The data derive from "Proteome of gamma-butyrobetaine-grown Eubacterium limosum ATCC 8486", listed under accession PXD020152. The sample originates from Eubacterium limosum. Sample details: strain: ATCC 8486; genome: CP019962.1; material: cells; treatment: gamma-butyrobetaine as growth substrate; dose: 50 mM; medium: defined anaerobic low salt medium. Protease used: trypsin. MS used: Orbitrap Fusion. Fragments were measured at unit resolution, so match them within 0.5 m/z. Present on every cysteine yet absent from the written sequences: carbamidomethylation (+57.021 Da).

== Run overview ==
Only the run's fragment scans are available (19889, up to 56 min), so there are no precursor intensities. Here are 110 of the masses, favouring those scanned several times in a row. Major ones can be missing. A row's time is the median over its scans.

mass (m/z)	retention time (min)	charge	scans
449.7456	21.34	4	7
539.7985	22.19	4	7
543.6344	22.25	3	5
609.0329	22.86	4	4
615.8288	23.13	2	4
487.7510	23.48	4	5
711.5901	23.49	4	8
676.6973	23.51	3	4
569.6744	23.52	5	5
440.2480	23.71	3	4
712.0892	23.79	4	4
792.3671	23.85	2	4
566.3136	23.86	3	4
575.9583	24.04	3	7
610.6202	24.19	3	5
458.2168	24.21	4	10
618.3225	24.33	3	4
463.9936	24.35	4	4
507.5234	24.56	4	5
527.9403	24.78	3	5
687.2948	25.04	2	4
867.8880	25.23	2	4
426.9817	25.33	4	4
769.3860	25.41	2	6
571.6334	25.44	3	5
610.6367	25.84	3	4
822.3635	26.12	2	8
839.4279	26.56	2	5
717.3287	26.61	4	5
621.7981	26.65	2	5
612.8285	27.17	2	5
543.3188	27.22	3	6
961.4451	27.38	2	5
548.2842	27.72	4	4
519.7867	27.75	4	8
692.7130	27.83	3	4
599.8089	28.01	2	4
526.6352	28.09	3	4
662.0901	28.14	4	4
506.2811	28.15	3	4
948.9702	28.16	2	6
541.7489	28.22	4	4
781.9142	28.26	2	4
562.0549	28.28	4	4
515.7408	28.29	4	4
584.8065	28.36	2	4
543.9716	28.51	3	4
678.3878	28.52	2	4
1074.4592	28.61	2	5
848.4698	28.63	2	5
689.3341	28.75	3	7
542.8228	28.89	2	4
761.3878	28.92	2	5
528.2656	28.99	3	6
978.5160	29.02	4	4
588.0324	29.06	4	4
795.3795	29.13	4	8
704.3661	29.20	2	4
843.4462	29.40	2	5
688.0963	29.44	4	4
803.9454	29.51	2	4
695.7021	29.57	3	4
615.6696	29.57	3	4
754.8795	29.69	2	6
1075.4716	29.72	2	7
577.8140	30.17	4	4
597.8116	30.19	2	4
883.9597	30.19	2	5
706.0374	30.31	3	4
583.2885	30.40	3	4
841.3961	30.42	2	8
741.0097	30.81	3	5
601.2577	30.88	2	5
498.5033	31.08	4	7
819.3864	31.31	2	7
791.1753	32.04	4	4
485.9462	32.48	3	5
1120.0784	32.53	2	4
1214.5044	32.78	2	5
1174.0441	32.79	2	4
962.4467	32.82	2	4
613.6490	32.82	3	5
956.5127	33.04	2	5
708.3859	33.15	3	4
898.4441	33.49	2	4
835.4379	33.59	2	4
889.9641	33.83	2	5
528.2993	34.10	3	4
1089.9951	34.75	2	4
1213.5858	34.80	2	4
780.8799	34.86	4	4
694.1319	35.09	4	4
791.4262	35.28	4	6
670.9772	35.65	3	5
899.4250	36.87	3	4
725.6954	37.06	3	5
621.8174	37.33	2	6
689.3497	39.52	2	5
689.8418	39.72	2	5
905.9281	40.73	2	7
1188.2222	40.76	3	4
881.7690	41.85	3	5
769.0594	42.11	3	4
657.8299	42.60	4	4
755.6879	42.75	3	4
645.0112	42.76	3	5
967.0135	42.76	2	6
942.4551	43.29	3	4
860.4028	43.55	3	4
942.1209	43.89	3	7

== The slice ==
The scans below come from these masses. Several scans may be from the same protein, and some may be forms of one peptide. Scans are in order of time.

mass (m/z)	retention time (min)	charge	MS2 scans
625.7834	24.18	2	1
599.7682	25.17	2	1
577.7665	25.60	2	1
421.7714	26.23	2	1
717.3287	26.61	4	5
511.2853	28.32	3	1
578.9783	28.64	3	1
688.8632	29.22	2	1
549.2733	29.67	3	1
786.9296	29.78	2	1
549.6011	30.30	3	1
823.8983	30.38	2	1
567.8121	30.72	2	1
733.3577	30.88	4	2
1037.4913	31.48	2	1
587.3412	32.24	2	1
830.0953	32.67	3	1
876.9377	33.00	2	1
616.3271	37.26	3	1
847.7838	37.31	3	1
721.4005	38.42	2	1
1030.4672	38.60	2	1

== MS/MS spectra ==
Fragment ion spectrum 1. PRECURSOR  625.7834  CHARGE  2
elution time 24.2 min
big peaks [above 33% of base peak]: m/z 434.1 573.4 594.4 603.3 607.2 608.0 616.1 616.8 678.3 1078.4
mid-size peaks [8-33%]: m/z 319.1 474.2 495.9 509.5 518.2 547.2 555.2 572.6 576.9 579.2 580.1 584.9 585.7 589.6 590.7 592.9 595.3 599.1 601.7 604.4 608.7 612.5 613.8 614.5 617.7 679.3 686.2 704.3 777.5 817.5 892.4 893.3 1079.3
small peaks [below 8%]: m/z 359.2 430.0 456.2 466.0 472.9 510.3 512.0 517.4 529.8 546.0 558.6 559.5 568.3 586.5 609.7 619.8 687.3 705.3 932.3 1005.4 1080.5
Rank 1: ATGEDVMIDDGK
Confidence: 0.99
Alternative assignments: none in contention
Interpreted peaks: y3 at 319.1; b4 at 359.2; y4 at 434.1; b5-H2O at 456.2; b5 at 474.2; y5 at 547.2; b6-H2O at 555.2; b6 at 573.4; prec-H2O^2 at 616.8; y6 at 678.3; y6 13C at 679.3; b7-H2O at 686.2; b7 at 704.3; y7 at 777.5; b8 at 817.5; y8 at 892.4; y8 13C at 893.3; b9 at 932.3; y10 at 1078.4; y10 13C at 1079.3

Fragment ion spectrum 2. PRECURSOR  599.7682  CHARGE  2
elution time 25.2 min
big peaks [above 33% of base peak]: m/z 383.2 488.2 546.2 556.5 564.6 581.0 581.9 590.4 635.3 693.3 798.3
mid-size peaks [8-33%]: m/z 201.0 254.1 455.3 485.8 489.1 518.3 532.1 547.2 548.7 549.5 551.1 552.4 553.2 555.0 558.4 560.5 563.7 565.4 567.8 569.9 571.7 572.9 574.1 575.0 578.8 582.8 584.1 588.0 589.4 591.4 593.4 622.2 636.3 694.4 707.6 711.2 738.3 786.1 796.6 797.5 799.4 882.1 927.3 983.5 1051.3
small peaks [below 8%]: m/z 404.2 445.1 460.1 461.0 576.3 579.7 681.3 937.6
Rank 1: EAAEYFPEDK
Confidence: 0.99
Alternative assignments: none in contention
Interpreted peaks: b2 at 201.0; b3-H2O at 254.1; b4-H2O at 383.2; y4 at 488.2; y4 13C at 489.1; b5-H2O at 546.2; b5-H2O 13C at 547.2; prec-H2O^2 at 590.4; y5 at 635.3; y5 13C at 636.3; b6-H2O at 693.3; b6-H2O 13C at 694.4; b6 at 711.2; y6 at 798.3; y7 at 927.3; b8 at 937.6

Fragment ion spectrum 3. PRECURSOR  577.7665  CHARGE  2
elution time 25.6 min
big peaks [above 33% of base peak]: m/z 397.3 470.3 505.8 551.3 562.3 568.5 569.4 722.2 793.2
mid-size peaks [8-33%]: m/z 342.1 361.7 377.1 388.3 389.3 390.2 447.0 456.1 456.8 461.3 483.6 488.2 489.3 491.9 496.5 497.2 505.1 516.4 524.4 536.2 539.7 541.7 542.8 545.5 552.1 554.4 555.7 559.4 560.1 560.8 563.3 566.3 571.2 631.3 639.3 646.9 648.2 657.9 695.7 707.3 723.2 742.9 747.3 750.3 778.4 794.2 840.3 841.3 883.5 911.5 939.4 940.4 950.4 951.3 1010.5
Rank 1: FGGDFDQNVR
Confidence: 0.99
Alternative assignments: none in contention
Interpreted peaks: b4 at 377.1; y3 at 388.3; y4 at 516.4; b5 at 524.4; prec-H2O^2 at 568.5; y5 at 631.3; b6 at 639.3; b7-NH3 at 750.3; y6 at 778.4; y8 at 950.4

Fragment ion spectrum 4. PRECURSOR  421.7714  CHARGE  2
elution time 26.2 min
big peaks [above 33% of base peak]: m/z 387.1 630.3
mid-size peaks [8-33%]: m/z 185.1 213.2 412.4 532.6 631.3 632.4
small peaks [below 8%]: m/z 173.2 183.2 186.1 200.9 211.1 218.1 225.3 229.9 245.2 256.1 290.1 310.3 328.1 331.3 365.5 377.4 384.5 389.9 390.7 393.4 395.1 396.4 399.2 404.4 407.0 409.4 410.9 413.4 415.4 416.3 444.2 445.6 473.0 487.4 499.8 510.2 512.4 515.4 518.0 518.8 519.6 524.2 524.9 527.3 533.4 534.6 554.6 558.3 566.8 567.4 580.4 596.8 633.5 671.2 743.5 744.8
Rank 1: VIDAILAK
Confidence: 0.99
Alternative assignments: none in contention
Interpreted peaks: a2 at 185.1; b2 at 213.2; y3 at 331.3; prec-H2O^2 at 412.4; y4 at 444.2; b5 at 512.4; y5 at 515.4; y6 at 630.3; y6 13C at 631.3; y7 at 743.5

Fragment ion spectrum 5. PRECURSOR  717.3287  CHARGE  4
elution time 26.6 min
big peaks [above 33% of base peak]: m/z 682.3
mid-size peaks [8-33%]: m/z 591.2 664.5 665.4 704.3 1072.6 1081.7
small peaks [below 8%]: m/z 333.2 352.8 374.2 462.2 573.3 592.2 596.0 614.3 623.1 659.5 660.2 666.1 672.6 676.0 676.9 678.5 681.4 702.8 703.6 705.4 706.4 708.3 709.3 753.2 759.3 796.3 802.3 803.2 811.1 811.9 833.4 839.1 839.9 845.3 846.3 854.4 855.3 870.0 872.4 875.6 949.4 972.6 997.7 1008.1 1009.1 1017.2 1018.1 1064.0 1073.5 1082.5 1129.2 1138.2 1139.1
Rank 1: unknown

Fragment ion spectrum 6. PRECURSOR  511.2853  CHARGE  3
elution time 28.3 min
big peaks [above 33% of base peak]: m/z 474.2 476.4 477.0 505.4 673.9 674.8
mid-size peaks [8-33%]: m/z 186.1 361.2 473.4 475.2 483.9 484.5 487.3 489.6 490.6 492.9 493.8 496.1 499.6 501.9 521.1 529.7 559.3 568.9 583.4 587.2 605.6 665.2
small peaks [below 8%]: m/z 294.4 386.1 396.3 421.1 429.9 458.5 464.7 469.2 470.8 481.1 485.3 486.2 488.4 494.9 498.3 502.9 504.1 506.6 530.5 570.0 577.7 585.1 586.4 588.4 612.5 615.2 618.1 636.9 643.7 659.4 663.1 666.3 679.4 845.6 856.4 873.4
Rank 1: GKPLYQGNSILWR
Confidence: 0.99
Alternative assignments: none in contention
Interpreted peaks: b2 at 186.1; y2 at 361.2; b4 at 396.3; b8^2 at 429.9; b9^2 at 473.4; y3 at 474.2; y3 13C at 475.2; y8^2 at 487.3; prec-H2O^3 at 505.4; b10^2 at 529.7; b5 at 559.3; y9^2 at 568.9; b11^2 at 586.4; y4 at 587.2; y11^2 at 673.9; b12^2 at 679.4

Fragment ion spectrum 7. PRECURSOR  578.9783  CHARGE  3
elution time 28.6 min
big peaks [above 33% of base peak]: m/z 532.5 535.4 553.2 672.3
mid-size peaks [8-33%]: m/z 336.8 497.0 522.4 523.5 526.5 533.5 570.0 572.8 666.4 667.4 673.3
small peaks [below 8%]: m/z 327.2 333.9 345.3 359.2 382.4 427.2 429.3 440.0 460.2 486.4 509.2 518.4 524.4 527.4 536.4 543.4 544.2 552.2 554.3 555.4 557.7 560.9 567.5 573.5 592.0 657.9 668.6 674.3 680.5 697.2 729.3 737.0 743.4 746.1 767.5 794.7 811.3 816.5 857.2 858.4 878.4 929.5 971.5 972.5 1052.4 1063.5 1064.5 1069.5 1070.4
Rank 1: RPWILPDNAPAEEVK
Confidence: 0.99
Alternative assignments: none in contention
Interpreted peaks: y6^2 at 336.8; y8^2 at 429.3; b8^2 at 497.0; b9-H2O^2 at 523.5; y10-H2O^2 or y10-NH3^2 at 526.5; b9^2 at 532.5; y10^2 at 535.4; b4 at 553.2; b4 13C at 554.3; b5 at 666.4; b5 13C at 667.4; y6 at 672.3; y6 13C at 673.3; y7 at 743.4; b7 at 878.4; y9 at 972.5; b9 at 1063.5; b9 13C at 1064.5; y10 at 1069.5; y10 13C at 1070.4

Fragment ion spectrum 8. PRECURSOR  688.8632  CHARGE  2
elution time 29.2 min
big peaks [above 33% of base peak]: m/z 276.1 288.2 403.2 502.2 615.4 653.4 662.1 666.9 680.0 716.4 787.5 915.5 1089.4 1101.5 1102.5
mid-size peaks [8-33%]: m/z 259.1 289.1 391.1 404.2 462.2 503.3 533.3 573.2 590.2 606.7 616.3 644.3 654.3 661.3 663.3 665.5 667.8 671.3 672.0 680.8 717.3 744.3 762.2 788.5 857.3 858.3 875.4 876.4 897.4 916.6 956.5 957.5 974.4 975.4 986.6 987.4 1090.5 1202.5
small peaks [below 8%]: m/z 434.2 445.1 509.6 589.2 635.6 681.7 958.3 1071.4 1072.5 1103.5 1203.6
Rank 1: FQDAQATLVDIR
Confidence: 0.99
Alternative assignments: none in contention
Interpreted peaks: b2-NH3 at 259.1; b2 at 276.1; y2 at 288.2; b3 at 391.1; y3 at 403.2; y3 13C at 404.2; a4 at 434.2; b4-NH3 at 445.1; b4 at 462.2; y4 at 502.2; y4 13C at 503.3; b5-NH3 at 573.2; b5 at 590.2; y5 or y11^2 at 615.4; b6-NH3 at 644.3; b6 at 661.3; prec-H2O^2 at 680.0; y6 at 716.4; y6 13C at 717.3; b7-H2O at 744.3; b7 at 762.2; y7 at 787.5; y7 13C at 788.5; b8-H2O at 857.3; b8 at 875.4; b8 13C at 876.4; y8 at 915.5; y8 13C at 916.6; b9-H2O at 956.5; b9 at 974.4; b9 13C at 975.4; y9 at 986.6; y9 13C at 987.4; b10-H2O at 1071.4; b10 at 1089.4; b10 13C at 1090.5; y10 at 1101.5; y10 13C at 1102.5; b11 at 1202.5; b11 13C at 1203.6

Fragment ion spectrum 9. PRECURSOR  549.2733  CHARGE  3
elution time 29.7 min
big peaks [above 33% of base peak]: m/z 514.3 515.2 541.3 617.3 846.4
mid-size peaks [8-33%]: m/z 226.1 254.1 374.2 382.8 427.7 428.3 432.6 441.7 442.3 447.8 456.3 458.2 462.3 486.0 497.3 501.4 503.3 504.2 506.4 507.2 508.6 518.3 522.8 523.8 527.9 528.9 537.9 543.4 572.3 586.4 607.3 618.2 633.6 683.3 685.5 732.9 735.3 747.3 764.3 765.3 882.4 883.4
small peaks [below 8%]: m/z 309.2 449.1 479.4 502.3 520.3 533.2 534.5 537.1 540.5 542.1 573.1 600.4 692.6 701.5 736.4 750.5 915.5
Rank 1: YAHVTYFFNGGLEK
Confidence: 0.99
Alternative assignments: none in contention
Interpreted peaks: y6^2 at 309.2; y7^2 at 382.8; b7^2 at 441.7; y8^2 at 456.3; y5 at 503.3; y5 13C at 504.2; b8^2 at 515.2; y9^2 at 537.9; prec-H2O^3 at 543.4; b5 at 572.3; b5 13C at 573.1; y6-NH3 at 600.4; y6 at 617.3; y6 13C at 618.2; b6 at 735.3; b6 13C at 736.4; y7-NH3 at 747.3; b13^2 at 750.5; y7 at 764.3; y7 13C at 765.3; b7 at 882.4; b7 13C at 883.4

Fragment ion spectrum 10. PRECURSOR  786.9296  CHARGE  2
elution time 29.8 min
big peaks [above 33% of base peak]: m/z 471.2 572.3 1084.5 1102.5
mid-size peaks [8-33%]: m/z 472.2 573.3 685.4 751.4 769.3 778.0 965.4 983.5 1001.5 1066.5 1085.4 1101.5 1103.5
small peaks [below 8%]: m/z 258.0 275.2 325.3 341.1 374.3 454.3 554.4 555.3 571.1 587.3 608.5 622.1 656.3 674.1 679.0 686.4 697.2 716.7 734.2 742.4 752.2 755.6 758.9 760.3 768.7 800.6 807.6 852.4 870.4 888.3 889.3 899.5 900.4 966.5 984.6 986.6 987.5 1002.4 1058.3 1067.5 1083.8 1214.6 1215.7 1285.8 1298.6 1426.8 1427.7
Rank 1: ESAALDSLTITPVQK
Confidence: 0.99
Alternative assignments: none in contention
Interpreted peaks: y2-NH3 at 258.0; y2 at 275.2; b4-H2O at 341.1; y3 at 374.3; y4 at 471.2; b5 at 472.2; y5-H2O at 554.4; y5 at 572.3; y5 13C at 573.3; b6 at 587.3; b7-H2O at 656.3; b7 at 674.1; y13^2 at 679.0; y6 at 685.4; y6 13C at 686.4; b8-H2O at 769.3; prec-H2O^2 at 778.0; b9-H2O at 870.4; b9 at 888.3; b9 13C at 889.3; y8 at 899.5; y8 13C at 900.4; b10-H2O at 983.5; b10-H2O 13C at 984.6; y9 at 986.6; b10 at 1001.5; b10 13C at 1002.4; b11-H2O at 1084.5; b11-H2O 13C at 1085.4; y10 at 1101.5; b11 at 1102.5; b11 13C at 1103.5; y11 at 1214.6; y11 13C at 1215.7; y12 at 1285.8; b13 at 1298.6

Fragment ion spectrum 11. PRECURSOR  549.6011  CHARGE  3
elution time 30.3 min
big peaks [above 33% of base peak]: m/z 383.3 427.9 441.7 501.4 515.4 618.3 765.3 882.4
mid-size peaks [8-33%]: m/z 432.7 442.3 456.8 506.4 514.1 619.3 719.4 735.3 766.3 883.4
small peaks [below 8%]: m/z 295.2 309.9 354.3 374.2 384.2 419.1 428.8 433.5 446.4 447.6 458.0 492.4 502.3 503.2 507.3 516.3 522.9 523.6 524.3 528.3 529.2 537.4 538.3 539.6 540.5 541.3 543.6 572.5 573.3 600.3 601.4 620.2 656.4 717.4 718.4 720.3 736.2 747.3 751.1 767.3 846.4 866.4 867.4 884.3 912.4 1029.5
Relative to scan 9, the neutral mass is about 0.98 Da heavier. Shared peaks include scan 9's b6, b7, b7^2, b8^2, y5, y7^2 and y8^2.
Rank 1: YAHVTYFFN(deam)GGLEK
Confidence: 0.99
Alternative assignments: none in contention
Interpreted peaks: y7^2 at 383.3; b7-H2O^2 at 432.7; b7^2 at 441.7; y8^2 at 456.8; y5 at 503.2; b8-H2O^2 at 506.4; b8^2 at 515.4; y6 at 618.3; y6 13C at 619.3; b6 at 735.3; b6 13C at 736.2; y7 at 765.3; y7 13C at 766.3; b7 at 882.4; b7 13C at 883.4; y8 at 912.4; b8 at 1029.5

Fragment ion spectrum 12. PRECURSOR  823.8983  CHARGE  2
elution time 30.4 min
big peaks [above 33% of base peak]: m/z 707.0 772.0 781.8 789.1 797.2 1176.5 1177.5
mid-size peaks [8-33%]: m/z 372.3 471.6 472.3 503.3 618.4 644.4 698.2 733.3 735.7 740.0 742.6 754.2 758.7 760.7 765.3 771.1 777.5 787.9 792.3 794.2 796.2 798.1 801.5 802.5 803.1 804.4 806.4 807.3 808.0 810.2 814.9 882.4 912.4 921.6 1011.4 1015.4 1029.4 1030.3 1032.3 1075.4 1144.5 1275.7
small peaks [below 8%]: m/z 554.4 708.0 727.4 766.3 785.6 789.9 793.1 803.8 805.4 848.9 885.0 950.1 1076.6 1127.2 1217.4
Same neutral mass as scan 11, at another charge and at about the same time. Recurring here: that scan's b7, b8, y5, y6, y7 and y8.
Rank 1: YAHVTYFFN(deam)GGLEK
Confidence: 0.99
Alternative assignments: none in contention
Interpreted peaks: b3 or y3-NH3 at 372.3; y5 at 503.3; b5-H2O at 554.4; y6 at 618.4; y12^2 at 707.0; y7 at 765.3; y7 13C at 766.3; prec-H2O^2 at 814.9; b7 at 882.4; y8 at 912.4; b8-H2O at 1011.4; b8 at 1029.4; b8 13C at 1030.3; y9 at 1075.4; y9 13C at 1076.6; b9 at 1144.5; y10 at 1176.5; y10 13C at 1177.5; y11 at 1275.7

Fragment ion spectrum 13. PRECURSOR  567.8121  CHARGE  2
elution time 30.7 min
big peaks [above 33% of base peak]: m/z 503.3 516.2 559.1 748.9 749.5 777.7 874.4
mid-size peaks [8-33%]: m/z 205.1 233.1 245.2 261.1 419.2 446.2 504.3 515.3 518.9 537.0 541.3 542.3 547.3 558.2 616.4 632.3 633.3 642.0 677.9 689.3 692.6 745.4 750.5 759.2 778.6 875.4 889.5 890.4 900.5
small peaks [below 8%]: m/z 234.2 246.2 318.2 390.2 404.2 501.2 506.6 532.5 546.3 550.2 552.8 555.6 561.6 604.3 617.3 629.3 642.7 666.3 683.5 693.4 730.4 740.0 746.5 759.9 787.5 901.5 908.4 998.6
Rank 1: LFEELGGTLR
Confidence: 0.99
Alternative assignments: none in contention
Interpreted peaks: a2 at 233.1; b2 at 261.1; b3 at 390.2; y4 at 446.2; b4-H2O at 501.2; y5 at 503.3; y5 13C at 504.3; prec-H2O^2 at 559.1; a5 at 604.3; y6 at 616.4; y6 13C at 617.3; b5 at 632.3; b5 13C at 633.3; b6 at 689.3; y7 at 745.4; y8 at 874.4; y8 13C at 875.4

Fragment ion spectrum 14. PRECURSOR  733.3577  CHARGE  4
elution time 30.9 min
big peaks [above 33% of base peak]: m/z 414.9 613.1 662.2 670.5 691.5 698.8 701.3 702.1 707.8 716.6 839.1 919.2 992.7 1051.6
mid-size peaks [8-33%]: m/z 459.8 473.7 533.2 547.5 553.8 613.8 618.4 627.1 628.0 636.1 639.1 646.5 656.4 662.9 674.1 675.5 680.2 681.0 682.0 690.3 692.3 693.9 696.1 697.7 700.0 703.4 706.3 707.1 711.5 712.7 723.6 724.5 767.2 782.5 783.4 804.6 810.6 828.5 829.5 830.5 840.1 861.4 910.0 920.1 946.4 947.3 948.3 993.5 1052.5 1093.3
Rank 1: ADHCEGLYFCGSSVHPGAGVPIVLTSAK isolated at M+1
Confidence: 0.90
Alternative assignments: none in contention
Interpreted peaks: y8^2 at 414.9; b8^2 at 473.7; b9^2 at 547.5; b5 or y19^3 at 613.1; y6 at 618.4; y20^3 at 662.2; y14^2 at 674.1; b20^3 at 701.3; y21^3 at 716.6; y15^2 at 723.6; y16^2 at 767.2; b7 at 783.4; y17^2 at 810.6; y8 at 828.5; y8 13C at 829.5; y18^2 at 839.1; y19^2 at 919.2; b8 at 946.4; b8 13C at 947.3; y20^2 at 992.7; b20^2 at 1051.6

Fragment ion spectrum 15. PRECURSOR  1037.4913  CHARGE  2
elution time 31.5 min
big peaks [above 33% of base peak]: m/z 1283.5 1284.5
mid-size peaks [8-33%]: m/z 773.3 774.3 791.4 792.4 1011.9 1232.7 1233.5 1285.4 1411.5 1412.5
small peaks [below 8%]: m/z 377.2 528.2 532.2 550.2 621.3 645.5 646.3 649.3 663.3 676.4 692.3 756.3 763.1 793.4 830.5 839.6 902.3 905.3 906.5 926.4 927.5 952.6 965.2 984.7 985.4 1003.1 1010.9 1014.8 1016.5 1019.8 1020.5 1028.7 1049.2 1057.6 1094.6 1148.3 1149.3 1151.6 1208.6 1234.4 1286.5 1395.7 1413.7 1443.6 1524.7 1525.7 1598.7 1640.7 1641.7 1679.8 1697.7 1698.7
Rank 1: VATYDLQPEMSAYEVTEK
Confidence: 0.99
Alternative assignments: none in contention
Interpreted peaks: y3 at 377.2; b5-H2O at 532.2; b5 at 550.2; b6 at 663.3; b7-H2O at 773.3; b7 at 791.4; b7 13C at 792.4; y8 at 926.4; y8 13C at 927.5; y16^2 at 952.6; y11 at 1283.5; y11 13C at 1284.5; y12 at 1411.5; y12 13C at 1412.5; y13 at 1524.7; y13 13C at 1525.7; b14 at 1598.7; b15-H2O at 1679.8; b15 at 1697.7; b15 13C at 1698.7

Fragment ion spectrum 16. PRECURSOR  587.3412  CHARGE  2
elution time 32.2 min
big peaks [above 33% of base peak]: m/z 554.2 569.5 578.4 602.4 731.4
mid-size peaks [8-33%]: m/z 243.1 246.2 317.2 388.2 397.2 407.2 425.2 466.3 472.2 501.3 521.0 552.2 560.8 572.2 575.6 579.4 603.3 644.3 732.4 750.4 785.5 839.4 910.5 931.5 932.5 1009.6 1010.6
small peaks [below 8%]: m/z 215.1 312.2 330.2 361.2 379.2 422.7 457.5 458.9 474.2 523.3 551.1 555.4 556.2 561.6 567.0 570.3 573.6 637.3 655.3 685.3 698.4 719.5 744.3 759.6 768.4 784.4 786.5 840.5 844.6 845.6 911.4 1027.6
Rank 1: ELSLETLAAVK
Confidence: 0.99
Alternative assignments: none in contention
Interpreted peaks: a2 at 215.1; b2 at 243.1; y2 at 246.2; b3-H2O at 312.2; y3 at 317.2; b3 at 330.2; y4 at 388.2; y8^2 at 422.7; b4-H2O at 425.2; y9^2 at 466.3; y5 at 501.3; b5-H2O at 554.2; b5-H2O 13C at 555.4; b5 at 572.2; prec-H2O^2 at 578.4; y6 at 602.4; y6 13C at 603.3; b6-H2O at 655.3; y7 at 731.4; y7 13C at 732.4; b7-H2O at 768.4; b8-H2O at 839.4; b8-H2O 13C at 840.5; y8 at 844.6; b9-H2O at 910.5; b9-H2O 13C at 911.4; y9 at 931.5; y9 13C at 932.5; b10-H2O at 1009.6; b10-H2O 13C at 1010.6

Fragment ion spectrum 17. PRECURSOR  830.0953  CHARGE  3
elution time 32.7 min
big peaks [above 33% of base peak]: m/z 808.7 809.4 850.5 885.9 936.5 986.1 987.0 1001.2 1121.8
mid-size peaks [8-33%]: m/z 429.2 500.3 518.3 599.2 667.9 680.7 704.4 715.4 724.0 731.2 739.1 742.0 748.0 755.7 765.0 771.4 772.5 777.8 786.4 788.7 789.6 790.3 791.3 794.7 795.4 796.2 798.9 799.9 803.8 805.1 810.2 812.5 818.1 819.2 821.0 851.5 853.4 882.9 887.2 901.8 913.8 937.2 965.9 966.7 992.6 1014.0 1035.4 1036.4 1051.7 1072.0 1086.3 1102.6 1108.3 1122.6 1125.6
Rank 1: VFATVVTAGDELDALRQPSDEVR
Confidence: 0.90
Alternative assignments: none in contention
Interpreted peaks: y4 or b5 at 518.3; b8 at 789.6; y15^2 at 850.5; y16^2 at 885.9; y17^2 at 936.5; y18^2 or b19^2 at 986.1; y20^2 at 1086.3; b21^2 at 1108.3; y21^2 at 1121.8

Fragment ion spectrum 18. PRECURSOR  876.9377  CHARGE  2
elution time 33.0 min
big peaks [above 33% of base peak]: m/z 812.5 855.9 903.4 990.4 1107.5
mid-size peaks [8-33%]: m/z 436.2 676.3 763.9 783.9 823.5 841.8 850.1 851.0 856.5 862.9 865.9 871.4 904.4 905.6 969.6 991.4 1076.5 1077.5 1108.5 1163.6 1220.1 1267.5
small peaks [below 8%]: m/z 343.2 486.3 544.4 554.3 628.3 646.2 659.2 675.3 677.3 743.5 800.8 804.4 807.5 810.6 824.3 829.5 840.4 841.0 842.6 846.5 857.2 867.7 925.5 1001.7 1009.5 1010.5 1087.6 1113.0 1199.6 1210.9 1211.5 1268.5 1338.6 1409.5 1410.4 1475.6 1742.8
Rank 1: SVVEACPSGALQYIMK
Confidence: 0.90
Alternative assignments: none in contention
Interpreted peaks: b5 at 486.3; y4 at 554.3; b6-H2O at 628.3; b6 at 646.2; b7 at 743.5; y14^2 at 783.9; b8-H2O at 812.5; y8-H2O at 905.6; y10 at 1107.5; y10 13C at 1108.5; b12 at 1199.6; y11 at 1267.5; y11 13C at 1268.5; y12 at 1338.6; b14 at 1475.6

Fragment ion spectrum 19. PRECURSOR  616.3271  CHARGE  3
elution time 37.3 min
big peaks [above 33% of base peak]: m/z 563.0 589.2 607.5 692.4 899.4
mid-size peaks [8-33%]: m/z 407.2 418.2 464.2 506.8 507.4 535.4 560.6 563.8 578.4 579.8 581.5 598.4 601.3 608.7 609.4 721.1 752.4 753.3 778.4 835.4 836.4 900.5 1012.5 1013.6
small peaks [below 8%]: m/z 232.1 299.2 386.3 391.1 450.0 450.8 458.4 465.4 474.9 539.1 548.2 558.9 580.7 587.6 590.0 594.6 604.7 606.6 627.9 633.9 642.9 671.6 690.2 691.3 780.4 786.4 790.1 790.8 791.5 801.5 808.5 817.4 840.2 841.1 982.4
Rank 1: LPDAEILFIGSQVGMEK
Confidence: 0.99
Alternative assignments: none in contention
Interpreted peaks: y3 at 407.2; y8^2 at 418.2; y4 at 464.2; y9^2 at 474.9; b9^2 at 506.8; b10^2 at 535.4; y10^2 at 548.2; b12-H2O^2 at 633.9; b12^2 at 642.9; y6 at 691.3; b13^2 at 692.4; b14^2 at 721.1; b7 at 752.4; y7 at 778.4; b15^2 at 786.4; y8-H2O at 817.4; y8 at 835.4; y8 13C at 836.4; b8 at 899.4; b8 13C at 900.5; b9 at 1012.5; b9 13C at 1013.6

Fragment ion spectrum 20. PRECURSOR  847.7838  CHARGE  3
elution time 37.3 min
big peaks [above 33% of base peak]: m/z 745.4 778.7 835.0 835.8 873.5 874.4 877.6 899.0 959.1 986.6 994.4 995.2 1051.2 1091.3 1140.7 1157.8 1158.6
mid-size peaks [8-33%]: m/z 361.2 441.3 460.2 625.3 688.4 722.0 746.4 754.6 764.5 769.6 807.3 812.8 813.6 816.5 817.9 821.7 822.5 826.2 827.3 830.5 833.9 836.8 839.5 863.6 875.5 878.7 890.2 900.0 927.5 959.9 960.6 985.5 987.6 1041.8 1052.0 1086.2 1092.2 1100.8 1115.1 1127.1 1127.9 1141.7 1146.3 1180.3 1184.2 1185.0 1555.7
Rank 1: NINVLAYSDDVHTLIGAGDLVVSR
Confidence: 0.99
Alternative assignments: none in contention
Interpreted peaks: y3 at 361.2; b4 at 441.3; y4 at 460.2; b6 at 625.3; y6 at 688.4; b13^2 at 722.0; y7 at 745.4; y7 13C at 746.4; b14-H2O^2 at 769.6; b14^2 at 778.7; y8 at 816.5; y16^2 at 833.9; b15^2 at 835.0; b16^2 at 863.6; y9 at 873.5; y9 13C at 874.4; y17^2 at 877.6; b17^2 at 899.0; b18^2 at 927.5; y18^2 at 959.1; y10 at 986.6; y10 13C at 987.6; y19^2 at 994.4; b20^2 at 1041.8; y20^2 at 1051.2; b21^2 at 1091.3; y21^2 at 1100.8; b22^2 at 1140.7; y22^2 at 1157.8; b23^2 at 1184.2; b14 at 1555.7

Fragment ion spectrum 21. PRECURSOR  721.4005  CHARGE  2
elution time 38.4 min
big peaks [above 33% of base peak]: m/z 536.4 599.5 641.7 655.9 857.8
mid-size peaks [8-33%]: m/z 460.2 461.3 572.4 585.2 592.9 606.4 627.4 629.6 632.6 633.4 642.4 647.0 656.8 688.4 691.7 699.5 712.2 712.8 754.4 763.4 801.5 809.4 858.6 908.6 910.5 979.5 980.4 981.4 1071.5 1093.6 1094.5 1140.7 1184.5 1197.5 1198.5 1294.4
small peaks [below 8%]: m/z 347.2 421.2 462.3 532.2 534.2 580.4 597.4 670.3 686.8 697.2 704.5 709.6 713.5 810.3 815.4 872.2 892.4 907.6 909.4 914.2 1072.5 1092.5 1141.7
Rank 1: LAVDELLRDDGLL
Confidence: 0.99
Alternative assignments: none in contention
Interpreted peaks: y5 at 532.2; b11^2 at 599.5; y11^2 at 629.6; b12^2 or y12-H2O^2 at 655.9; y6-H2O at 670.3; y6 at 688.4; b7 at 754.4; y7 at 801.5; b8-H2O at 892.4; b8 at 910.5; b10 at 1140.7; b11 at 1197.5; b11 13C at 1198.5

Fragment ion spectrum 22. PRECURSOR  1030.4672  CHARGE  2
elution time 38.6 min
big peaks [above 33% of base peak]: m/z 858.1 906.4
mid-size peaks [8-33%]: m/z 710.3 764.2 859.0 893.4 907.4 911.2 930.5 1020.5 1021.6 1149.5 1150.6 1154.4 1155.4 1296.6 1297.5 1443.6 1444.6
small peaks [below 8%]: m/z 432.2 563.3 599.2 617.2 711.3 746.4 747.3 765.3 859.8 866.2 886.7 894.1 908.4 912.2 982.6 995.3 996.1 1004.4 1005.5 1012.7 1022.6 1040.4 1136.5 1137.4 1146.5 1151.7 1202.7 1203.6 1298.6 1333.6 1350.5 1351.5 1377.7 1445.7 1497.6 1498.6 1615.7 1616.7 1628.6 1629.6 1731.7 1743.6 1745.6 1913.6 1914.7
Rank 1: SIEDGDFFENPVFMDGIK
Confidence: 0.99
Alternative assignments: none in contention
Interpreted peaks: y4 at 432.2; y5 at 563.3; b6-H2O at 599.2; b6 at 617.2; y6 at 710.3; y6 13C at 711.3; b7 at 764.2; b7 13C at 765.3; b8-H2O at 893.4; y8 at 906.4; y8 13C at 907.4; b8 at 911.2; b8 13C at 912.2; y16^2 at 930.5; y9 at 1020.5; prec-H2O^2 at 1021.6; b9 at 1040.4; b10-H2O at 1136.5; b10-NH3 at 1137.4; y10 at 1149.5; y10 13C at 1150.6; b10 at 1154.4; b10 13C at 1155.4; y11 at 1296.6; y11 13C at 1297.5; b12-NH3 at 1333.6; b12 at 1350.5; b12 13C at 1351.5; y12 at 1443.6; y12 13C at 1444.6; b13 at 1497.6; b13 13C at 1498.6; y14 at 1615.7; y14 13C at 1616.7; b14 at 1628.6; b14 13C at 1629.6; b15 at 1743.6; b17 at 1913.6

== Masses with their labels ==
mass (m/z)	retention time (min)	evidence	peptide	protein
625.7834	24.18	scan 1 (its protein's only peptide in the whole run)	ATGEDVMIDDGK	Phage minor structural protein GP20 (A0AAC9QSL5) (rests on one peptide)
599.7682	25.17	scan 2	EAAEYFPEDK	murG
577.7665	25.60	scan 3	FGGDFDQNVR	Dehydrosqualene desaturase (A0AAC9W384)
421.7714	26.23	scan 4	VIDAILAK	gpmI
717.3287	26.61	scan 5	unknown	-
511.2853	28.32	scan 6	GKPLYQGNSILWR	Methyltransferase (A0AAC9QSS3)
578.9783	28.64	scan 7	RPWILPDNAPAEEVK	(4Fe-4S)-binding protein (A0AAC9W2Q6)
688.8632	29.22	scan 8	FQDAQATLVDIR	Methyltransferase (A0AAC9QSS3)
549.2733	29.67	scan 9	YAHVTYFFNGGLEK	gpmI
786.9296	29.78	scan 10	ESAALDSLTITPVQK	Methyltransferase (A0AAC9QSS3)
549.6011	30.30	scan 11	YAHVTYFFN(deam)GGLEK	gpmI
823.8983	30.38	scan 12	YAHVTYFFN(deam)GGLEK	gpmI
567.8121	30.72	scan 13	LFEELGGTLR	Dehydrosqualene desaturase (A0AAC9W384)
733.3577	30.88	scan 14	ADHCEGLYFCGSSVHPGAGVPIVLTSAK isolated at M+1	Dehydrosqualene desaturase (A0AAC9W384)
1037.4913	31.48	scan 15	VATYDLQPEMSAYEVTEK	gpmI
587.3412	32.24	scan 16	ELSLETLAAVK	murG
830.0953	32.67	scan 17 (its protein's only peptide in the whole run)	VFATVVTAGDELDALRQPSDEVR	Vitamin B12 dependent methionine synthase, activation domain (A0AAC9QXA6) (rests on one peptide)
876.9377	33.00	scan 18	SVVEACPSGALQYIMK	(4Fe-4S)-binding protein (A0AAC9W2Q6)
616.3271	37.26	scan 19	LPDAEILFIGSQVGMEK	murG
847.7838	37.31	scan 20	NINVLAYSDDVHTLIGAGDLVVSR	murG
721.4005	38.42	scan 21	LAVDELLRDDGLL	Dehydrosqualene desaturase (A0AAC9W384)
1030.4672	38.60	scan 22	SIEDGDFFENPVFMDGIK	gpmI

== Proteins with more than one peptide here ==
- Scans 2, 16, 19 and 20: 4 peptides of UDP-N-acetylglucosamine--N-acetylmuramyl-(pentapeptide) pyrophosphoryl-undecaprenol N-acetylglucosamine transferase (murG, A0AAC9W4V4). These scans cover residues 28-44, 65-75, 147-156 and 248-271 of its 368 residues.
- Scans 3, 13, 14 and 21: 4 peptides of Dehydrosqualene desaturase (B2M23_13185, A0AAC9W384). These scans cover residues 233-242, 330-339 and 459-499 of its 499 residues.
- Scans 4, 9, 11, 12, 15 and 22: 4 peptides of 2,3-bisphosphoglycerate-independent phosphoglycerate mutase (gpmI, A0AAC9QRA7). These scans cover residues 85-102, 334-347, 362-379 and 425-432 of its 510 residues.
- Scans 6, 8 and 10: 3 peptides of Methyltransferase (B2M23_05575, A0AAC9QSS3). These scans cover residues 95-107, 193-204 and 342-356 of its 518 residues.
- Scans 7 and 18: 2 peptides of (4Fe-4S)-binding protein (B2M23_06855, A0AAC9W2Q6). These scans cover residues 47-77 of its 78 residues.